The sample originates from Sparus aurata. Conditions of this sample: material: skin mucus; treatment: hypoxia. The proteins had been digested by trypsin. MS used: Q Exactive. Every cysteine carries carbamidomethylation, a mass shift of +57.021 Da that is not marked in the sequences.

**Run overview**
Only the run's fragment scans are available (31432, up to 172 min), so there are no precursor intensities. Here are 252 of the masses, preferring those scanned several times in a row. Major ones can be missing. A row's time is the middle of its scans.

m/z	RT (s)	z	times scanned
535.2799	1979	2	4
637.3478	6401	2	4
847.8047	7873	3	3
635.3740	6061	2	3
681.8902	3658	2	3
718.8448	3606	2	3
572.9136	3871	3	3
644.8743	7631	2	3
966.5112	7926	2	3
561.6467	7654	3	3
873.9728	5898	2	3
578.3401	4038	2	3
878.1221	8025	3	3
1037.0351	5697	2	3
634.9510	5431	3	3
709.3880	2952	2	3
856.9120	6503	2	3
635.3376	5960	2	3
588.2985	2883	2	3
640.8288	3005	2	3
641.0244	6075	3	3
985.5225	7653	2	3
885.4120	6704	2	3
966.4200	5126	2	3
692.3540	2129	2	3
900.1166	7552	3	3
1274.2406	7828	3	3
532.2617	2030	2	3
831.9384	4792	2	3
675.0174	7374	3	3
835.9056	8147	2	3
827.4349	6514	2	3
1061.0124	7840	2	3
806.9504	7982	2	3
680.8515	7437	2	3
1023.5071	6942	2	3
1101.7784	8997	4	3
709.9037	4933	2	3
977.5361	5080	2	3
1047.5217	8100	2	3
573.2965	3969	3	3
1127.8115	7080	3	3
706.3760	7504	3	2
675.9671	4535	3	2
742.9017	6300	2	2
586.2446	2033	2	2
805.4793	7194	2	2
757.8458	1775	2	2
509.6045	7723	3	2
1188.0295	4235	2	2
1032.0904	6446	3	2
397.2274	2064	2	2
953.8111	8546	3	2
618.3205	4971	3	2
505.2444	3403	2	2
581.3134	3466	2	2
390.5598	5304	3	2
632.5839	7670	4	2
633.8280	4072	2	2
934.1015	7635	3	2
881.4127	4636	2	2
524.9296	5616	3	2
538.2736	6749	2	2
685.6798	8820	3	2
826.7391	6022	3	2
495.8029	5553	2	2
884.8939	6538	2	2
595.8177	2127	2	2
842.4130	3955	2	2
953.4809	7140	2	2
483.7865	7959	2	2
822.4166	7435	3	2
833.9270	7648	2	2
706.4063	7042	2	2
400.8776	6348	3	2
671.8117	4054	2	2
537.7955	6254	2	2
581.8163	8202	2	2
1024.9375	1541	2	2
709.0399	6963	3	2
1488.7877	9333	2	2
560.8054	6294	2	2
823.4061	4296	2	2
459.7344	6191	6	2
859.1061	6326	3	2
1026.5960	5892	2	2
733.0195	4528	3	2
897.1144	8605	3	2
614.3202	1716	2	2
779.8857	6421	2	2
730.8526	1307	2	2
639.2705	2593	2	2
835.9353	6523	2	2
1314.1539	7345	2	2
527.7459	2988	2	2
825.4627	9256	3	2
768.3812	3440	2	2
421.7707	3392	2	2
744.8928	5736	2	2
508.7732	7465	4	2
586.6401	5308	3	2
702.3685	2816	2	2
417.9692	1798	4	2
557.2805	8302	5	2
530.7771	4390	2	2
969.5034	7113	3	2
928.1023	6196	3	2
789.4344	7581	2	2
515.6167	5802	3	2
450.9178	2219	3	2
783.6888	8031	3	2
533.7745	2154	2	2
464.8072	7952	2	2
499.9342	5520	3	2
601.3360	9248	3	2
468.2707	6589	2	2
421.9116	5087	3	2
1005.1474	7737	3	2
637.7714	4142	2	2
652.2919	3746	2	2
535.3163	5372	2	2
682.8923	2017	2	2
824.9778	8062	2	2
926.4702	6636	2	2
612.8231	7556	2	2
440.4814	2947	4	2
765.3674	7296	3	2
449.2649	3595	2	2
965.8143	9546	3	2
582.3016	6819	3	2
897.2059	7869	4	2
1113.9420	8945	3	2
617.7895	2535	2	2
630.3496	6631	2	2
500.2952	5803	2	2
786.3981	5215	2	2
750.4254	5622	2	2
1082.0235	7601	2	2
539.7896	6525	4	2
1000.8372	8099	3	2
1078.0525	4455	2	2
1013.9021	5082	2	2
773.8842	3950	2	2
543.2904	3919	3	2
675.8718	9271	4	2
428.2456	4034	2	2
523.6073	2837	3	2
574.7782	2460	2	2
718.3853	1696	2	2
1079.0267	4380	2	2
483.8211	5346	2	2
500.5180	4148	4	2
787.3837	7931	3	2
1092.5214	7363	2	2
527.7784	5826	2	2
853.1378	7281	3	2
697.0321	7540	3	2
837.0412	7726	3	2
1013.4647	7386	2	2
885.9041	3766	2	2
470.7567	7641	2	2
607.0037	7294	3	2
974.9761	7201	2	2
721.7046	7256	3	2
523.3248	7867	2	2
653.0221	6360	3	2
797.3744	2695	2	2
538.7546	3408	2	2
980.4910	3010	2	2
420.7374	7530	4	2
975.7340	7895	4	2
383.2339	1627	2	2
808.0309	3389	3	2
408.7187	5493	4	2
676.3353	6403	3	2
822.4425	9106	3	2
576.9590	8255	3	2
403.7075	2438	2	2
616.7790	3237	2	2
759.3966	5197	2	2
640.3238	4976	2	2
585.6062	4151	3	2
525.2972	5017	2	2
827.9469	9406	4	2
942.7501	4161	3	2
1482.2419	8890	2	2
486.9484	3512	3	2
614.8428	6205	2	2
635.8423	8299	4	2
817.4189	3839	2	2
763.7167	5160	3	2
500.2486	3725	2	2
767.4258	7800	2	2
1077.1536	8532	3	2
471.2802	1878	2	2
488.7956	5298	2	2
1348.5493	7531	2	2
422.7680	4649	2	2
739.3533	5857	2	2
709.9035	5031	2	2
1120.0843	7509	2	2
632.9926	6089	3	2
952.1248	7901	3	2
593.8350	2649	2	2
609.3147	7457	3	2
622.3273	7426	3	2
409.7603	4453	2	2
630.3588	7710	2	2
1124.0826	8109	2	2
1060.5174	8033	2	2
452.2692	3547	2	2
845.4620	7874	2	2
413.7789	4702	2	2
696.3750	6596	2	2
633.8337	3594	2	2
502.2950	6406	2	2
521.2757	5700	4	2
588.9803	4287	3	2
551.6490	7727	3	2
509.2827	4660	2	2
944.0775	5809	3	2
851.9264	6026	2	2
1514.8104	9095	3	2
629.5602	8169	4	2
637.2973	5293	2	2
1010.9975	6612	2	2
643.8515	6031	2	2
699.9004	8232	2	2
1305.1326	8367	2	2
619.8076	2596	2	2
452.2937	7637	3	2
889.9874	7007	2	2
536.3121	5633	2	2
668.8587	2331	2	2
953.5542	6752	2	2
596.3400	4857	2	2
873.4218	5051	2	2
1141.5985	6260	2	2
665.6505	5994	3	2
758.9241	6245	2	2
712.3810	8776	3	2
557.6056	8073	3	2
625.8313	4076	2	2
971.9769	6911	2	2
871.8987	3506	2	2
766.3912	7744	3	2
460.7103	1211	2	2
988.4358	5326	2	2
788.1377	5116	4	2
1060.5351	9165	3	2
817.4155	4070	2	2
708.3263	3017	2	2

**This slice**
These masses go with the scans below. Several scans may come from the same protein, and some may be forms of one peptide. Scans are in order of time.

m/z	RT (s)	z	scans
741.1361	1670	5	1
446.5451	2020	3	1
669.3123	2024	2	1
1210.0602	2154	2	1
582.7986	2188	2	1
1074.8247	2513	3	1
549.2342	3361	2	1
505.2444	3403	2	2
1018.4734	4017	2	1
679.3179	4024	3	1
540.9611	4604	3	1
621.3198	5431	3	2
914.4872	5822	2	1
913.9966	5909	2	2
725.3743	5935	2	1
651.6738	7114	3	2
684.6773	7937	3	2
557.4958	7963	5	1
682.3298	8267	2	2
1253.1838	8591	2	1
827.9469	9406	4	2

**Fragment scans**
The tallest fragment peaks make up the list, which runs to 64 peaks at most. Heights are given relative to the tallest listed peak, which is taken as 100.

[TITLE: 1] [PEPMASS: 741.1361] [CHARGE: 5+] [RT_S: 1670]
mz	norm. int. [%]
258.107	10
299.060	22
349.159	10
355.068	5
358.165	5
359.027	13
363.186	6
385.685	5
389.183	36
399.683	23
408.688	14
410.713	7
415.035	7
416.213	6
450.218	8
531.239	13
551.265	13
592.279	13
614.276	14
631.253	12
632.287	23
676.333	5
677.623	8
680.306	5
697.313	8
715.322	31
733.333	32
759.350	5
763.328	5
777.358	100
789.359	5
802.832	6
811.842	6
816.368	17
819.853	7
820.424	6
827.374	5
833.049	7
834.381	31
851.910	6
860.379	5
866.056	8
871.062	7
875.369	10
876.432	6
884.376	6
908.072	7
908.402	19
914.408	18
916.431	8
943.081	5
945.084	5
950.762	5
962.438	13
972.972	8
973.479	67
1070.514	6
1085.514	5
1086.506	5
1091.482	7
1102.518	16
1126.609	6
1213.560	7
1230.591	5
Peaks accounted for:
363.186: y3
450.218: y4
551.265: y5
680.306: y6
777.358: y7
389.183: y7 2+
876.432: y8
973.479: y9
1102.518: y10
1230.591: y11
851.910: y15 2+
916.431: y16 2+
972.972: y17 2+
833.049: y22 3+
871.062: y23 3+
416.213: b4
531.239: b5
632.287: b6
733.333: b7
834.381: b8
962.438: b9
1091.482: b10
759.350: y7-H2O
1213.560: y11-NH3
614.276: b6-H2O
715.322: b7-H2O
358.165: b7-H2O 2+
816.368: b8-H2O
408.688: b8-H2O 2+
258.107: QE internal
631.253: PETSTD internal
Candidate sequences:
- KGTEDTTTQENNEDGHIEETNKQEPVPETSTDK (99%)
Source protein: Neurobeachin (LRBA, A0A671U652)

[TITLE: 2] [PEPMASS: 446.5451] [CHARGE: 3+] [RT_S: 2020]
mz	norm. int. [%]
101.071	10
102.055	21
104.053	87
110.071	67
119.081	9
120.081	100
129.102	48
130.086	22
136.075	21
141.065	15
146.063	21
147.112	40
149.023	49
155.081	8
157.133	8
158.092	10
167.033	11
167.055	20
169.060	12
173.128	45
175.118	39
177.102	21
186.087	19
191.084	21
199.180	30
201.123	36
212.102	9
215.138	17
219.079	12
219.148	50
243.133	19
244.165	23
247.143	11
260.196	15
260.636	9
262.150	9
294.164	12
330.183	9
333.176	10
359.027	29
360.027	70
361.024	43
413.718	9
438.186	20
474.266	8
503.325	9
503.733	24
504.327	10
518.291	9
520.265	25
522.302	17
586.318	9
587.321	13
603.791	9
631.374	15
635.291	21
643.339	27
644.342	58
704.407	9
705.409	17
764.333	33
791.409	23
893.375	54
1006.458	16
Peaks accounted for:
175.118: y1
520.265: y4
260.636: y4 2+
635.291: y5
764.333: y6
893.375: y7
1006.458: y8
503.733: y8 2+
603.791: y10 2+
219.079: b2
158.092: y1-NH3
438.186: y7-H2O 2+
191.084: a2
102.055: Imm-E
104.053: Imm-M
Candidate sequences:
- MSLIEEDGCKR (99%)
Source protein: Alpha-1,4 glucan phosphorylase (PYGL, A0A671WEA0)

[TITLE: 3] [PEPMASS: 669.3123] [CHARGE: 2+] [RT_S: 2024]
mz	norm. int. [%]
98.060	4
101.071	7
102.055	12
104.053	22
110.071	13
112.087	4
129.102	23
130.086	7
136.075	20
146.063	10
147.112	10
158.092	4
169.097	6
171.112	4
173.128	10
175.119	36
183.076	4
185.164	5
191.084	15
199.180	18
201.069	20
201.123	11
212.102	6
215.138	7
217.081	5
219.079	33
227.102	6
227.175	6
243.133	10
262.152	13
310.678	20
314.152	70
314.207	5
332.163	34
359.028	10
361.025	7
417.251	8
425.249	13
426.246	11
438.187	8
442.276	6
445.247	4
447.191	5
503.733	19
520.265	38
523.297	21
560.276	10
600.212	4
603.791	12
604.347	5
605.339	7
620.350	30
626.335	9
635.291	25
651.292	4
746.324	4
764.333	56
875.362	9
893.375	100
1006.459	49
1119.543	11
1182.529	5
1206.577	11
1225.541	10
Same neutral mass as scan 2, in a different charge state and at about the same time. The peaks in common include that scan's y1, y4, y5, y6, y7, y8, y8 2+ and y10 2+.
Peaks accounted for:
175.119: y1
520.265: y4
635.291: y5
764.333: y6
893.375: y7
447.191: y7 2+
1006.459: y8
503.733: y8 2+
1119.543: y9
560.276: y9 2+
1206.577: y10
603.791: y10 2+
219.079: b2
332.163: b3
445.247: b4
158.092: y1-NH3
746.324: y6-H2O
875.362: y7-H2O
438.187: y7-H2O 2+
201.069: b2-H2O
314.152: b3-H2O
191.084: a2
417.251: a4
173.128: SL-CO internal
199.180: LI-CO internal
201.123: SL internal
215.138: IE-CO internal
227.175: LI internal
243.133: IE internal
314.207: SLI internal
102.055: Imm-E
104.053: Imm-M
112.087: Imm-R-NH3
Candidate sequences:
- MSLIEEDGCKR (99%)
Source protein: Alpha-1,4 glucan phosphorylase (PYGL, A0A671WEA0)

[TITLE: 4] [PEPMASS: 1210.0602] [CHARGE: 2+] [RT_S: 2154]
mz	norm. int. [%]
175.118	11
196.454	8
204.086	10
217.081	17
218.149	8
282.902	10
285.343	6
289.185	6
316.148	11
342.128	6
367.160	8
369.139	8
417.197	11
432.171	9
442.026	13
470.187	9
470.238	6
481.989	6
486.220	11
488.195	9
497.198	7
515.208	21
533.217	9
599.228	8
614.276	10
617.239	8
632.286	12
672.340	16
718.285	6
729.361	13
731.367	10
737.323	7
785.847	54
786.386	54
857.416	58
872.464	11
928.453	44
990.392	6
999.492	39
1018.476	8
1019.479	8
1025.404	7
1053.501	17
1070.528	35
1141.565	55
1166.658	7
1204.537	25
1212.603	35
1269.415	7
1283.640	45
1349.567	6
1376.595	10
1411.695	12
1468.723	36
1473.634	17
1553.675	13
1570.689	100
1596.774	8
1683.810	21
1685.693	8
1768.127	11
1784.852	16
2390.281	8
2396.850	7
Peaks accounted for:
175.118: y1
672.340: y6
729.361: y7
786.386: y8
857.416: y9
928.453: y10
999.492: y11
1070.528: y12
1141.565: y13
1212.603: y14
1283.640: y15
1411.695: y16
1468.723: y17
1596.774: y18
1683.810: y19
1784.852: y20
1349.567: b14
1053.501: y12-NH3
488.195: b5-H2O
617.239: b6-H2O
718.285: b7-H2O
990.392: b10-H2O
1473.634: b16-H2O
Candidate sequences:
- ETSSTETSQGQAAAAAAAGGPSGQQR (99%)
Source protein: a variant or close relative of Neurobeachin (LRBA, A0A671U652)
Likely interfering peptide: SEVTSGATDPPGDGETGENAEQAAK, 2+, precursor 1209.53. Ions: b2 217.081, y2 218.149, y3 289.185, b3 316.148, b4 417.197, b7 632.286, y7 731.367, y10 1018.476, y12 1204.537, y16 1570.689

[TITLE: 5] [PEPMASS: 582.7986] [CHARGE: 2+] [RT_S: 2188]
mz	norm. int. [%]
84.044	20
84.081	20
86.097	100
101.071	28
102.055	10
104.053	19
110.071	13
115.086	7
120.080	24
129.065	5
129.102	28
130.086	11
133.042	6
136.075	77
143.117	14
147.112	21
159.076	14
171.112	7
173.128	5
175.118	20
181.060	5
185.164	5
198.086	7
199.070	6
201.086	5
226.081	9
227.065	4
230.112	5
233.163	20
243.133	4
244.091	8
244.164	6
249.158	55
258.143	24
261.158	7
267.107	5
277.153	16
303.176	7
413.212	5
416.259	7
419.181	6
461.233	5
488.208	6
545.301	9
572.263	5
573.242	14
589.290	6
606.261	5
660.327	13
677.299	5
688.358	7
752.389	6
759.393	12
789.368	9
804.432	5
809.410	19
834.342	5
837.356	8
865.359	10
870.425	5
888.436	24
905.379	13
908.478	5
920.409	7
Peaks accounted for:
147.112: y1
461.233: y4
589.290: y5
688.358: y6
759.393: y7
888.436: y8
277.153: b2
129.102: y1-H2O
130.086: y1-NH3
572.263: y5-NH3
870.425: y8-H2O
249.158: a2
84.044: Imm-E-H2O
84.081: Imm-K-NH3
86.097: Imm-L/I
101.071: Imm-Q
102.055: Imm-E
136.075: Imm-Y
Candidate sequences:
- YLEAVQQADK (99%)
Source protein: Catenin, beta like 1 (CTNNBL1, A0A671YJV9)

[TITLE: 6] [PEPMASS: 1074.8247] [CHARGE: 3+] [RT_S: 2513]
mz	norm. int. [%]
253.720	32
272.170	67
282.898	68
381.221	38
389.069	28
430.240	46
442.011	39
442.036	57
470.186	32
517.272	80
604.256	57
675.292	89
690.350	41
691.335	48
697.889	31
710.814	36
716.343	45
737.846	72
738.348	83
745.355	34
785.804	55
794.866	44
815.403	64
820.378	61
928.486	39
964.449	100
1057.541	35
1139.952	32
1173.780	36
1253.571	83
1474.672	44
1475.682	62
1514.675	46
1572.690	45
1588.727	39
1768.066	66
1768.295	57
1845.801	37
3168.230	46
Peaks accounted for:
272.170: y2
430.240: y4
517.272: y5
691.335: y7
820.378: y8
1474.672: y14
737.846: y14 2+
1588.727: y16
794.866: y16 2+
1514.675: y15-NH3
738.348: y14 2+ 13C
1475.682: y14 13C
Candidate sequences:
- ETSSTETSQGQAAAAAAAGGPSGQ(+0.98)QRESSSSAPR via the M+1 peak (30%)
- ETSSTETSQGQAAAAAAAGGPSGQQ(+0.98)RESSSSAPR via the M+1 peak (25%)
- something else (45%)
Source protein: a variant or close relative of Neurobeachin (LRBA, A0A671U652), if the peptide is right

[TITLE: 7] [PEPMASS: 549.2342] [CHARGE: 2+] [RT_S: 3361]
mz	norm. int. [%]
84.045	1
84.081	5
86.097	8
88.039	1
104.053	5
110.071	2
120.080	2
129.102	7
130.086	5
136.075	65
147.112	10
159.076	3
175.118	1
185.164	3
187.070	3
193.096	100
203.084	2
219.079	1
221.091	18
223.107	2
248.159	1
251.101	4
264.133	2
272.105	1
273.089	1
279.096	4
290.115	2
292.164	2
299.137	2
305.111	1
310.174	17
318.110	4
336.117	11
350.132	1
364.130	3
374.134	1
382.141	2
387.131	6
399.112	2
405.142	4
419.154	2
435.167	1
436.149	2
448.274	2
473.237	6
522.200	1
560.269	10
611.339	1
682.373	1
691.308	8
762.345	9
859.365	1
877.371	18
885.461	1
Peaks accounted for:
147.112: y1
310.174: y2
473.237: y3
560.269: y4
691.308: y5
762.345: y6
877.371: y7
221.091: b2
336.117: b3
129.102: y1-H2O
130.086: y1-NH3
292.164: y2-H2O
859.365: y7-H2O
318.110: b3-H2O
193.096: a2
159.076: DA-CO internal
187.070: DA internal
203.084: AM internal
219.079: MS internal
223.107: SY-CO internal
251.101: SY internal
272.105: AMS-H2O internal
279.096: YD internal
290.115: AMS internal
350.132: YDA internal
364.130: MSY-H2O internal
382.141: MSY internal
405.142: DAMS internal
84.081: Imm-K-NH3
88.039: Imm-D
104.053: Imm-M
136.075: Imm-Y
Candidate sequences:
- GYDAMSYYK (99%)
Source protein: Alpha-1,4 glucan phosphorylase (PYGL, A0A671WEA0)

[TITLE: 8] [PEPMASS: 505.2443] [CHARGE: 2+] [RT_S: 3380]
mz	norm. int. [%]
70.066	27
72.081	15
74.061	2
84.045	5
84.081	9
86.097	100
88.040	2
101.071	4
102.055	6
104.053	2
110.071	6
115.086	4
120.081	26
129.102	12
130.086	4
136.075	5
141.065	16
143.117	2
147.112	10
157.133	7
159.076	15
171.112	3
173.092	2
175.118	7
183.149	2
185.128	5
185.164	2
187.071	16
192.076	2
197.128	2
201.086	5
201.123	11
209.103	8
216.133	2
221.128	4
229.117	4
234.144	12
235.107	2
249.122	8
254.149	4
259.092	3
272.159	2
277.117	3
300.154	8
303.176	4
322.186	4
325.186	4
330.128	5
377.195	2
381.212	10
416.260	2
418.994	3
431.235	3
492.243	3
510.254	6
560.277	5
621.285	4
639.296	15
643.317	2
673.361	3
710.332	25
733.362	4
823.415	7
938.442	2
Peaks accounted for:
147.112: y1
234.144: y2
381.212: y3
510.254: y4
639.296: y5
710.332: y6
823.415: y7
938.442: y8
187.071: b2
300.154: b3
129.102: y1-H2O
130.086: y1-NH3
216.133: y2-H2O
492.243: y4-H2O
621.285: y5-H2O
159.076: a2
272.159: a3
157.133: LA-CO internal
173.092: AE-CO internal
185.128: LA internal
201.086: AE internal
201.123: DL-CO internal
229.117: DL internal
235.107: FS internal
249.122: EF-CO internal
259.092: EE internal
277.117: EF internal
330.128: AEE internal
84.045: Imm-E-H2O
84.081: Imm-K-NH3
86.097: Imm-L/I
88.040: Imm-D
102.055: Imm-E
120.081: Imm-F
Candidate sequences:
- ADLAEEFSK (99%)
Source protein: E2 ubiquitin-conjugating enzyme (ube2l3a, A0A671TQB6)

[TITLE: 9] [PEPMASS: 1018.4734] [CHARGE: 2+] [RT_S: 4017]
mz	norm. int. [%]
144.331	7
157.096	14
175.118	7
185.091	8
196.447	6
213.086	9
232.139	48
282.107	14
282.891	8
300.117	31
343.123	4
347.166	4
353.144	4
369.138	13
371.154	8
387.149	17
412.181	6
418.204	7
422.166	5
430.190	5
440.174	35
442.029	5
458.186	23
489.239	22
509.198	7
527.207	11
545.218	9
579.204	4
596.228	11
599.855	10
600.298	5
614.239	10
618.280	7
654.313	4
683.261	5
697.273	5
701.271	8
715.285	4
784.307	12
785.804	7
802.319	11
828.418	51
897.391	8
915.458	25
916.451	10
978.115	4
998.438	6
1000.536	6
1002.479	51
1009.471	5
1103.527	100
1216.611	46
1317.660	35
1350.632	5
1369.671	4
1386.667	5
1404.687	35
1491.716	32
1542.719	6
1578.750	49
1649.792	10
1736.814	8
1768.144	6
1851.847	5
Peaks accounted for:
175.118: y1
232.139: y2
347.166: y3
418.204: y4
489.239: y5
618.280: y6
828.418: y8
1002.479: y10
1103.527: y11
1216.611: y12
1317.660: y13
1404.687: y14
1491.716: y15
1578.750: y16
1649.792: y17
1736.814: y18
1851.847: y19
185.091: b2
300.117: b3
387.149: b4
458.186: b5
545.218: b6
600.298: y12-NH3 2+
1386.667: y14-H2O
282.107: b3-H2O
369.138: b4-H2O
440.174: b5-H2O
527.207: b6-H2O
614.239: b7-H2O
701.271: b8-H2O
802.319: b9-H2O
157.096: a2
430.190: a5
1009.471: precursor-H2O 2+
213.086: PD internal
371.154: PDSA internal
Candidate sequences:
- SPDSASSSTITSSPLEAADGR (99%)
Source protein: Neurobeachin (LRBA, A0A671U652)

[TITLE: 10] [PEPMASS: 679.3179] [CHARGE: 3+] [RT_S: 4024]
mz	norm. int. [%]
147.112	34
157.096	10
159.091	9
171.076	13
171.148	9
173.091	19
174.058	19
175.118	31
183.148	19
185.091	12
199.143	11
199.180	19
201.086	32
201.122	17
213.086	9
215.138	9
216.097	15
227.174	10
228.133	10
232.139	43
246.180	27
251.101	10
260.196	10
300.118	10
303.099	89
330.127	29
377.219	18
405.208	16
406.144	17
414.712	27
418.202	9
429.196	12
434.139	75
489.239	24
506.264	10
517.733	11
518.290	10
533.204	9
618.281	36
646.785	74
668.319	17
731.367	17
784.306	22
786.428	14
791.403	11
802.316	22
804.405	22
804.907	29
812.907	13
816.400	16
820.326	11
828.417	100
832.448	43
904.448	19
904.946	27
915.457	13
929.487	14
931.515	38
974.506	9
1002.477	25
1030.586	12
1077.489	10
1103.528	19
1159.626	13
Same neutral mass as scan 9, at another charge and at about the same time. Shared peaks include that scan's y1, y2, y4, y5, y6, y8, y10 and y11.
Peaks accounted for:
175.118: y1
232.139: y2
418.202: y4
489.239: y5
618.281: y6
731.367: y7
828.417: y8
414.712: y8 2+
915.457: y9
1002.477: y10
1103.528: y11
185.091: b2
300.118: b3
820.326: b9
816.400: y17-H2O 2+
802.316: b9-H2O
157.096: a2
Candidate sequences:
- SPDSASSSTITSSPLEAADGR (99%)
Source protein: Neurobeachin (LRBA, A0A671U652)

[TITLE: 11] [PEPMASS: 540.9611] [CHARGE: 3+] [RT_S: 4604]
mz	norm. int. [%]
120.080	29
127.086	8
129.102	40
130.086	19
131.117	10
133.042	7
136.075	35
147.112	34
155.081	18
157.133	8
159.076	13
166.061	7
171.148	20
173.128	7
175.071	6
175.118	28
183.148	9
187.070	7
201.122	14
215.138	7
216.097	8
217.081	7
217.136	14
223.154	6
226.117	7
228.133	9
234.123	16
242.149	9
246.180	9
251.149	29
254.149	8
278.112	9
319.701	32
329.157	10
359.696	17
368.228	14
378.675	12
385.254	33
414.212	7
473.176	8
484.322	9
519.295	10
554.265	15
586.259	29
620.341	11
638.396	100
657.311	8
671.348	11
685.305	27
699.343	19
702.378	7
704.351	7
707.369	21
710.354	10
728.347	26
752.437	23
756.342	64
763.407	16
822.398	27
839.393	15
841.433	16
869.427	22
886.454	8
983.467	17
Peaks accounted for:
175.118: y1
385.254: y3
484.322: y4
638.396: y6
319.701: y6 2+
752.437: y7
329.157: b3
554.265: b6
685.305: b7
756.342: b8
378.675: b8 2+
869.427: b9
983.467: b10
368.228: y3-NH3
657.311: a7
728.347: a8
841.433: a9
226.117: PGA internal
254.149: PGV internal
Candidate sequences:
- DGRPGAMALNPGVPIR (99%)
Source protein: Neurobeachin (LRBA, A0A671U652)
Likely interfering peptide: LHYGDLTDSTCLVK, 3+, precursor 541.27. Ions: y1 147.112, y2 246.180, b2 251.149, b3 414.212, y4 519.295, b5 586.259, y5 620.341, b6 699.343, y6 707.369, y7 822.398

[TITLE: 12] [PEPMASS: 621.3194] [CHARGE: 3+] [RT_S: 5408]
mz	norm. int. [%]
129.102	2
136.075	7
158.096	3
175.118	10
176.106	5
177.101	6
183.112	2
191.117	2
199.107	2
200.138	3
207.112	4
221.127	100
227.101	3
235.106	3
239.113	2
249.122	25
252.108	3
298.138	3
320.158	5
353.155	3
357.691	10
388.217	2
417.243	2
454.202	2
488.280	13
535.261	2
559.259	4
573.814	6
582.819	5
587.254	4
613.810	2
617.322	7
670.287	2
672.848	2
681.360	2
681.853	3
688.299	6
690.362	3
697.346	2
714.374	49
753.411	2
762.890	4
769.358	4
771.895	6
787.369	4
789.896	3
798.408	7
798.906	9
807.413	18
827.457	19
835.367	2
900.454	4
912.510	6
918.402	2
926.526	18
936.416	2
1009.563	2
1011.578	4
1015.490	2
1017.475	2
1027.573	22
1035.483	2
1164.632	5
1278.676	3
Peaks accounted for:
175.118: y1
417.243: y3
488.280: y4
617.322: y5
714.374: y6
357.691: y6 2+
827.457: y7
926.526: y8
1027.573: y9
1164.632: y10
582.819: y10 2+
1278.676: y11
690.362: y12 2+
771.895: y13 2+
807.413: y14 2+
249.122: b2
320.158: b3
835.367: b7
936.416: b8
1035.483: b9
697.346: y6-NH3
1009.563: y9-H2O
573.814: y10-H2O 2+
681.360: y12-H2O 2+
681.853: y12-NH3 2+
762.890: y13-H2O 2+
798.408: y14-H2O 2+
798.906: y14-NH3 2+
918.402: b8-H2O
1017.475: b9-H2O
221.127: a2
199.107: PE-CO internal
207.112: AY-CO internal
227.101: PE internal
235.106: AY internal
239.113: HT internal
252.108: NH internal
298.138: PEA internal
353.155: TNH internal
454.202: TNHT internal
136.075: Imm-Y
Candidate sequences:
- TFAYTNHTVLPEALER (99%)
Source protein: Alpha-1,4 glucan phosphorylase (PYGL, A0A671WEA0)

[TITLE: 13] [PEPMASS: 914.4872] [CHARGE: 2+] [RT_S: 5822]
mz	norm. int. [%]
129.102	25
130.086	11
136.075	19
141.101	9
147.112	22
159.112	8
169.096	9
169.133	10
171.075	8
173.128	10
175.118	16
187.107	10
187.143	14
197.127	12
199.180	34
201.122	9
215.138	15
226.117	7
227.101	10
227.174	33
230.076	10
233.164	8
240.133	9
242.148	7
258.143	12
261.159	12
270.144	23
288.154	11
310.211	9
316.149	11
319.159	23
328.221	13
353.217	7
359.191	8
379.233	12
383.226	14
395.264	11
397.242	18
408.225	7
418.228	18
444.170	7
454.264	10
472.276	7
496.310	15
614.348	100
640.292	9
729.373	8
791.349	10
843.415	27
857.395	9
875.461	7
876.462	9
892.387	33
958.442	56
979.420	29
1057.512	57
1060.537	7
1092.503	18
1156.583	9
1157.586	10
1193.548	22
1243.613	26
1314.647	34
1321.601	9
Peaks accounted for:
147.112: y1
319.159: y3
418.228: y4
614.348: y6
729.373: y7
843.415: y8
958.442: y9
1057.512: y10
1156.583: y11
1243.613: y12
1314.647: y13
227.174: b2
328.221: b3
129.102: y1-H2O
130.086: y1-NH3
310.211: b3-H2O
397.242: b4-H2O
496.310: b5-H2O
199.180: a2
159.112: SV-CO internal
169.096: SV-H2O internal
169.133: PV-CO internal
187.107: SV internal
187.143: IT-CO internal
197.127: PV internal
215.138: IT internal
230.076: N(+0.98)N internal
240.133: SVA-H2O internal
258.143: SVA internal
270.144: TSV-H2O internal
288.154: TSV internal
353.217: PVVG internal
359.191: TSVA internal
444.170: VN(+0.98)ND internal
1157.586: y11 13C
Candidate sequences:
- LITSVASVVN(+0.98)NDPVVGDK (95%)
Source protein: Alpha-1,4 glucan phosphorylase (PYGL, A0A671WEA0)

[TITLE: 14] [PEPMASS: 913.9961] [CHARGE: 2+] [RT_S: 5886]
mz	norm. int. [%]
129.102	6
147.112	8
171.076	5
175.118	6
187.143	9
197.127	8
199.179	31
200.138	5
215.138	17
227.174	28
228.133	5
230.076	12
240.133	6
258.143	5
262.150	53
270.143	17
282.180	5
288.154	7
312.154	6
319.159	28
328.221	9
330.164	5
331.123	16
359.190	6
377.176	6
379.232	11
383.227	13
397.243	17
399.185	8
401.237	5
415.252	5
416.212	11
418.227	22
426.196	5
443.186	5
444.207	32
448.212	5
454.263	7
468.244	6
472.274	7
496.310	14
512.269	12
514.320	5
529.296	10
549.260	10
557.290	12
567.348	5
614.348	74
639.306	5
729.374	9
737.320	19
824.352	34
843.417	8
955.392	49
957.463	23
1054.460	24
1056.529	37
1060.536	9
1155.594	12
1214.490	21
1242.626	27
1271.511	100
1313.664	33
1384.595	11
Relative to scan 13, the neutral mass is about 0.98 Da lighter. Recurring here: that scan's b2, b3, y1, y3, y4, y6, y7 and y8. Shifted by that mass: that scan's y9 to 957.463, y10 to 1056.529, y11 to 1155.594, y12 to 1242.626, y13 to 1313.664.
Peaks accounted for:
147.112: y1
319.159: y3
418.227: y4
614.348: y6
729.374: y7
843.417: y8
957.463: y9
1056.529: y10
1155.594: y11
1242.626: y12
1313.664: y13
227.174: b2
328.221: b3
415.252: b4
514.320: b5
129.102: y1-H2O
397.243: b4-H2O
496.310: b5-H2O
567.348: b6-H2O
199.179: a2
240.133: SVA-H2O internal
258.143: SVA internal
270.143: TSV-H2O internal
288.154: TSV internal
312.154: DPV internal
359.190: TSVA internal
401.237: ITSV internal
426.196: NDPV internal
443.186: VNND internal
468.244: PVVGD internal
Candidate sequences:
- LITSVASVVNNDPVVGDK (99%)
Source protein: Alpha-1,4 glucan phosphorylase (PYGL, A0A671WEA0)
Likely interfering peptide: ITDNIGCVMSGMTADSR, 2+, precursor 914.40. Ions: y1 175.118, b2 215.138, y2 262.150, b3 330.164, y3 377.176, b4 444.207, y4 448.212, y5 549.260, b5 557.290, y7 737.320, y8 824.352, y9 955.392, y10 1054.460, y11 1214.490, y12 1271.511, y13 1384.595

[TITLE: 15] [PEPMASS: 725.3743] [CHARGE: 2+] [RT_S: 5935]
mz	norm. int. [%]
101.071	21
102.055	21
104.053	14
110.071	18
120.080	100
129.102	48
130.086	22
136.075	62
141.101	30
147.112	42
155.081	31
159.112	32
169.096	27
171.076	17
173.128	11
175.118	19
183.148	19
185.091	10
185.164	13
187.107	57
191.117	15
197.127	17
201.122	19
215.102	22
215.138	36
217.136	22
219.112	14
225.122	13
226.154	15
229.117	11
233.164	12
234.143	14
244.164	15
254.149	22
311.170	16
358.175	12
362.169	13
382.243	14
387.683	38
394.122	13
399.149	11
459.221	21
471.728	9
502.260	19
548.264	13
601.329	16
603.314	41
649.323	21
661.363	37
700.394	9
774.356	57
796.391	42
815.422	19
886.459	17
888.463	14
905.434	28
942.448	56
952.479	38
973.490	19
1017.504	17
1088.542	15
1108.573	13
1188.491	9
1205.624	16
Peaks accounted for:
147.112: y1
244.164: y2
502.260: y5
601.329: y6
700.394: y7
815.422: y8
886.459: y9
973.490: y10
129.102: y1-H2O
130.086: y1-NH3
226.154: y2-H2O
358.175: b3-NH3
459.221: b4-NH3
101.071: a1
120.080: Imm-F
Candidate sequences:
- QFVTSADVVSGNPK via the M+1 peak (90%)
Source protein: Plastin-3 (PLS3, A0A671X3K8)

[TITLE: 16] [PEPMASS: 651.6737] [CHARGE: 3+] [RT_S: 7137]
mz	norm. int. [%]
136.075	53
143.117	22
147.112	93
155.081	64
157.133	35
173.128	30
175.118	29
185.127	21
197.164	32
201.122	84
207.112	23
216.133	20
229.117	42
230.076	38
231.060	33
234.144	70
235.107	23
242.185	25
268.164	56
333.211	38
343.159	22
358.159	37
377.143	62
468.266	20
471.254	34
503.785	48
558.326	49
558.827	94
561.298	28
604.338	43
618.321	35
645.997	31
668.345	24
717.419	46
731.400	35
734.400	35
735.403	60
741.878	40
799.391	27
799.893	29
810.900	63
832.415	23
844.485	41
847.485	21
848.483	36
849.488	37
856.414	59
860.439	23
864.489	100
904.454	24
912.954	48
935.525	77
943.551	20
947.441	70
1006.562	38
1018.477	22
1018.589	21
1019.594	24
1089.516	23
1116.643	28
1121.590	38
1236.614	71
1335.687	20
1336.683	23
Peaks accounted for:
147.112: y1
234.144: y2
333.211: y3
604.338: y5
717.419: y6
864.489: y7
935.525: y8
468.266: y8 2+
1006.562: y9
503.785: y9 2+
1121.590: y10
561.298: y10 2+
1236.614: y11
1335.687: y12
668.345: y12 2+
741.878: y13 2+
799.391: y14 2+
856.414: y15 2+
912.954: y16 2+
242.185: b2
471.254: b4
618.321: b5
832.415: b7
947.441: b8
1018.477: b9
1089.516: b10
810.900: b14 2+
860.439: b15 2+
216.133: y2-H2O
645.997: precursor-NH3 3+
230.076: ND internal
231.060: DD internal
343.159: LND internal
377.143: NDF internal
799.893: y14 2+ 13C
1336.683: y12 13C
Candidate sequences:
- KLNDFVDDAAFIRDVSK (99%)
Source protein: Alpha-1,4 glucan phosphorylase (PYGL, A0A671WEA0)

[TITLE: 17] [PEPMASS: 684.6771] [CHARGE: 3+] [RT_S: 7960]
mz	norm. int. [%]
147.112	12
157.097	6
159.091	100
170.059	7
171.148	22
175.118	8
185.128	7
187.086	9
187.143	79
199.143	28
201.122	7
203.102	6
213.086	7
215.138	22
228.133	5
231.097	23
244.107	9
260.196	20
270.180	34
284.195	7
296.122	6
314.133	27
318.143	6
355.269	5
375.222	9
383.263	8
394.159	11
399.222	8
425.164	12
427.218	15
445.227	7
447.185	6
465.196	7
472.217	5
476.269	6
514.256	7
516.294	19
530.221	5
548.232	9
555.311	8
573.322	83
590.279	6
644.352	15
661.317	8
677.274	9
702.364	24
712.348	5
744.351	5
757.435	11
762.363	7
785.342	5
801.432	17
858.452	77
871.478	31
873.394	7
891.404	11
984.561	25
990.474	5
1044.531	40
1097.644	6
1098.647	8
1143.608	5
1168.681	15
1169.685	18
Peaks accounted for:
147.112: y1
260.196: y2
375.222: y3
476.269: y4
573.322: y5
702.364: y6
801.432: y7
858.452: y8
1044.531: y9
1143.608: y10
215.138: b2
445.227: b4
555.311: y5-H2O
514.256: y9-NH3 2+
427.218: b4-H2O
590.279: b5-H2O
661.317: b6-H2O
762.363: b7-H2O
891.404: b8-H2O
990.474: b9-H2O
187.143: a2
157.097: GV internal
203.102: TE-CO internal
213.086: TE-H2O internal
231.097: TE internal
244.107: WG internal
296.122: PTD-H2O internal
314.133: PTD internal
394.159: TEY internal
465.196: TEYA internal
472.217: EVWG internal
159.091: Imm-W
Candidate sequences:
- TITEYATEVWGVEPTDLK (99%)
Source protein: Alpha-1,4 glucan phosphorylase (PYGL, A0A671WEA0)

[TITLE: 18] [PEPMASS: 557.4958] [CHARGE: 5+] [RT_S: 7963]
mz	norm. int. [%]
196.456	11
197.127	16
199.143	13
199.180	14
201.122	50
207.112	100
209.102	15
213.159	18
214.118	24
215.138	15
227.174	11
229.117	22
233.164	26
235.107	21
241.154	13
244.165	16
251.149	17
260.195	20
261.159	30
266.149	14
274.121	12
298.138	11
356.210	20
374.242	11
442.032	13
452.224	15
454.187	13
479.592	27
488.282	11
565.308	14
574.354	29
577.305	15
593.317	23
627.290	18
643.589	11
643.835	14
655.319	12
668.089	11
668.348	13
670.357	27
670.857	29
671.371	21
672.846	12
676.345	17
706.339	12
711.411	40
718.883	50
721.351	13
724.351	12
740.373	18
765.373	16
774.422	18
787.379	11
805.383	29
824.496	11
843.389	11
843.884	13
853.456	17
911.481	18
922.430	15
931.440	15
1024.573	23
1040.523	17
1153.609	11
Peaks accounted for:
260.195: y2
244.165: y4 2+
574.354: y5
711.411: y6
356.210: y6 2+
824.496: y7
1024.573: y9
214.118: b2
922.430: b8-NH3
Candidate sequences:
- VNMAHLCIVGSHAVNGVAEIHSNIIK (90%)
Source protein: Alpha-1,4 glucan phosphorylase (PYGL, A0A671WEA0)

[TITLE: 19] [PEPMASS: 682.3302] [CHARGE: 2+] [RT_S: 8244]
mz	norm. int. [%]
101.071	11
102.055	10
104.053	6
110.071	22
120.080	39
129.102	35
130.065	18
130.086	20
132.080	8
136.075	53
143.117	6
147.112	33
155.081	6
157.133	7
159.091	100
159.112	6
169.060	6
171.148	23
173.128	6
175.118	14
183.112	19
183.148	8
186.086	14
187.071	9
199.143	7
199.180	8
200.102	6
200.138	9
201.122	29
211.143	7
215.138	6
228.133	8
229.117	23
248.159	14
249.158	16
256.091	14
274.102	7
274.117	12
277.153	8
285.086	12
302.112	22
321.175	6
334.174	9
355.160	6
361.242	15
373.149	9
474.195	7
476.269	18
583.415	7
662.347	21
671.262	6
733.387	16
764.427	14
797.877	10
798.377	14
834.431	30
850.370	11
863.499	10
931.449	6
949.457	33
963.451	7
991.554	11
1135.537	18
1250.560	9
Peaks accounted for:
147.112: y1
248.159: y2
361.242: y3
476.269: y4
662.347: y5
733.387: y6
834.431: y7
949.457: y8
1135.537: y9
1250.560: y10
229.117: b2
129.102: y1-H2O
130.086: y1-NH3
931.449: y8-H2O
201.122: a2
373.149: AWD internal
474.195: WDTA internal
159.091: Imm-W
Candidate sequences:
- LDWDTAWDLTK (99%)
Source protein: Alpha-1,4 glucan phosphorylase (PYGL, A0A671WEA0)

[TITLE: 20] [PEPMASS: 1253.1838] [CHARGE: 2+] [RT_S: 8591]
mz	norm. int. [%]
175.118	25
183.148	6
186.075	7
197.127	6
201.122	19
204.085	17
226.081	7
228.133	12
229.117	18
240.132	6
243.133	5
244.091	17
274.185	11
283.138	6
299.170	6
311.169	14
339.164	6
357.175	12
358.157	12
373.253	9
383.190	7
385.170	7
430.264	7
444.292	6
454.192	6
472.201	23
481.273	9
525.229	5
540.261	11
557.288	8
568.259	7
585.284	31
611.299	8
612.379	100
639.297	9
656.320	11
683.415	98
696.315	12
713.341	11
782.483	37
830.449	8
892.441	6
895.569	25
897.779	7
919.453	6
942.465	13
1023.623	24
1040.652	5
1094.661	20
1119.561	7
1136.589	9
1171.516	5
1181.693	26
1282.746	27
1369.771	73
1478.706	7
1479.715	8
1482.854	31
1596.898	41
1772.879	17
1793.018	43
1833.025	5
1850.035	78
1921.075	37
Peaks accounted for:
175.118: y1
274.185: y2
373.253: y3
444.292: y4
612.379: y6
683.415: y7
782.483: y8
895.569: y9
1023.623: y10
1094.661: y11
1181.693: y12
1282.746: y13
1369.771: y14
1482.854: y15
1596.898: y16
1793.018: y18
1850.035: y19
1921.075: y20
229.117: b2
358.157: b3
472.201: b4
585.284: b5
656.320: b6
713.341: b7
1136.589: b11
1833.025: y19-NH3
454.192: b4-H2O
568.259: b5-NH3
639.297: b6-NH3
696.315: b7-NH3
892.441: b9-NH3
1119.561: b11-NH3
201.122: a2
557.288: a5
197.127: PV internal
226.081: EN-H2O internal
228.133: NL internal
240.132: APA internal
243.133: LE internal
244.091: EN internal
299.170: NLA internal
311.169: PVN internal
339.164: LEN-H2O internal
357.175: LEN internal
Candidate sequences:
- DLENLAGPVNLSTSAQLVAPAAVVR (99%)
Source protein: Neurobeachin (LRBA, A0A671U652)

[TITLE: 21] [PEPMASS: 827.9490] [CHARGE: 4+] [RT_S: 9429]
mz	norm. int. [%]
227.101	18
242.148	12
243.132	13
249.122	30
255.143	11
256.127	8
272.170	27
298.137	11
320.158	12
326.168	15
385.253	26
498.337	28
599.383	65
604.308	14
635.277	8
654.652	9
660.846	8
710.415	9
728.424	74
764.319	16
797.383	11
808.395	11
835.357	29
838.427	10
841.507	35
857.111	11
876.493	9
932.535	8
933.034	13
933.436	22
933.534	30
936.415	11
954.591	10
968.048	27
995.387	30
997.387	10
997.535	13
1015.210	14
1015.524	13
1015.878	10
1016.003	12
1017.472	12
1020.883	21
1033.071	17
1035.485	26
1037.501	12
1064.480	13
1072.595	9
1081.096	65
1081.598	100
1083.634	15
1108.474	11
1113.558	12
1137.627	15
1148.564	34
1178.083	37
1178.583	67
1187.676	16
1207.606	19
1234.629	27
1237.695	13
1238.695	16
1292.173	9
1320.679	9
Compared with scan 12, the neutral mass is about 1446.83 Da heavier. The peaks in common include that scan's b2, b3, b8 and b9. Shifted by that mass, divided by the ion's charge: scan 12's y6 2+ to 1081.096 (y18 2+ here).
Peaks accounted for:
272.170: y2
385.253: y3
498.337: y4
599.383: y5
728.424: y6
841.507: y7
954.591: y8
1083.634: y9
932.535: y15 2+
968.048: y16 2+
1081.096: y18 2+
1237.695: y21 2+
1020.883: y26 3+
249.122: b2
320.158: b3
936.415: b8
1035.485: b9
1148.564: b10
1113.558: b19 2+
1178.083: b20 2+
1234.629: b21 2+
255.143: y2-NH3
710.415: y6-H2O
1017.472: b9-H2O
227.101: PE internal
243.132: LE internal
298.137: PEA internal
326.168: PVE internal
933.034: y15 2+ 13C
1081.598: y18 2+ 13C
1178.583: b20 2+ 13C
Candidate sequences:
- TFAYTNHTVLPEALERWPVELLETLLPR (99%)
Source protein: Alpha-1,4 glucan phosphorylase (PYGL, A0A671WEA0)

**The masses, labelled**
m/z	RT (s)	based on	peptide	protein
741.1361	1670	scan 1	KGTEDTTTQENNEDGHIEETNKQEPVPETSTDK	LRBA
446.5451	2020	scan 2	MSLIEEDGCKR	PYGL
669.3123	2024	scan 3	MSLIEEDGCKR	PYGL
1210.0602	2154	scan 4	ETSSTETSQGQAAAAAAAGGPSGQQR	a variant or close relative of LRBA
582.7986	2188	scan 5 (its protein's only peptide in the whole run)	YLEAVQQADK	CTNNBL1 (rests on one peptide)
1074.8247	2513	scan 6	ETSSTETSQGQAAAAAAAGGPSGQ(+0.98)QRESSSSAPR via the M+1 peak (only a guess)	a variant or close relative of LRBA, if the peptide is right
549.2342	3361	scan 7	GYDAMSYYK	PYGL
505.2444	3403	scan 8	ADLAEEFSK	ube2l3a
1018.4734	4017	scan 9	SPDSASSSTITSSPLEAADGR	LRBA
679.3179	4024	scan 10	SPDSASSSTITSSPLEAADGR	LRBA
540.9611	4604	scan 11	DGRPGAMALNPGVPIR	LRBA
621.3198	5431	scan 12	TFAYTNHTVLPEALER	PYGL
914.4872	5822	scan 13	LITSVASVVN(+0.98)NDPVVGDK	PYGL
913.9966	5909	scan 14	LITSVASVVNNDPVVGDK	PYGL
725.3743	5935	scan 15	QFVTSADVVSGNPK via the M+1 peak	PLS3
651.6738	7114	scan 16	KLNDFVDDAAFIRDVSK	PYGL
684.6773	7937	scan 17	TITEYATEVWGVEPTDLK	PYGL
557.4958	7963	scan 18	VNMAHLCIVGSHAVNGVAEIHSNIIK	PYGL
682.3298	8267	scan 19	LDWDTAWDLTK	PYGL
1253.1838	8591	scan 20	DLENLAGPVNLSTSAQLVAPAAVVR	LRBA
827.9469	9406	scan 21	TFAYTNHTVLPEALERWPVELLETLLPR	PYGL

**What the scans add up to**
- Scans 1, 4, 9, 10, 11 and 20: 5 peptides of Neurobeachin (LRBA, A0A671U652) or of its close relatives. Scan 6 may belong here too.
- Scans 2, 3, 7, 12, 13, 14, 16, 17, 18, 19 and 21: 9 peptides of Alpha-1,4 glucan phosphorylase (PYGL, A0A671WEA0). These scans cover residues 358-368, 370-397, 427-463, 519-535, 621-638, 724-732 and 815-832 of its 853 residues.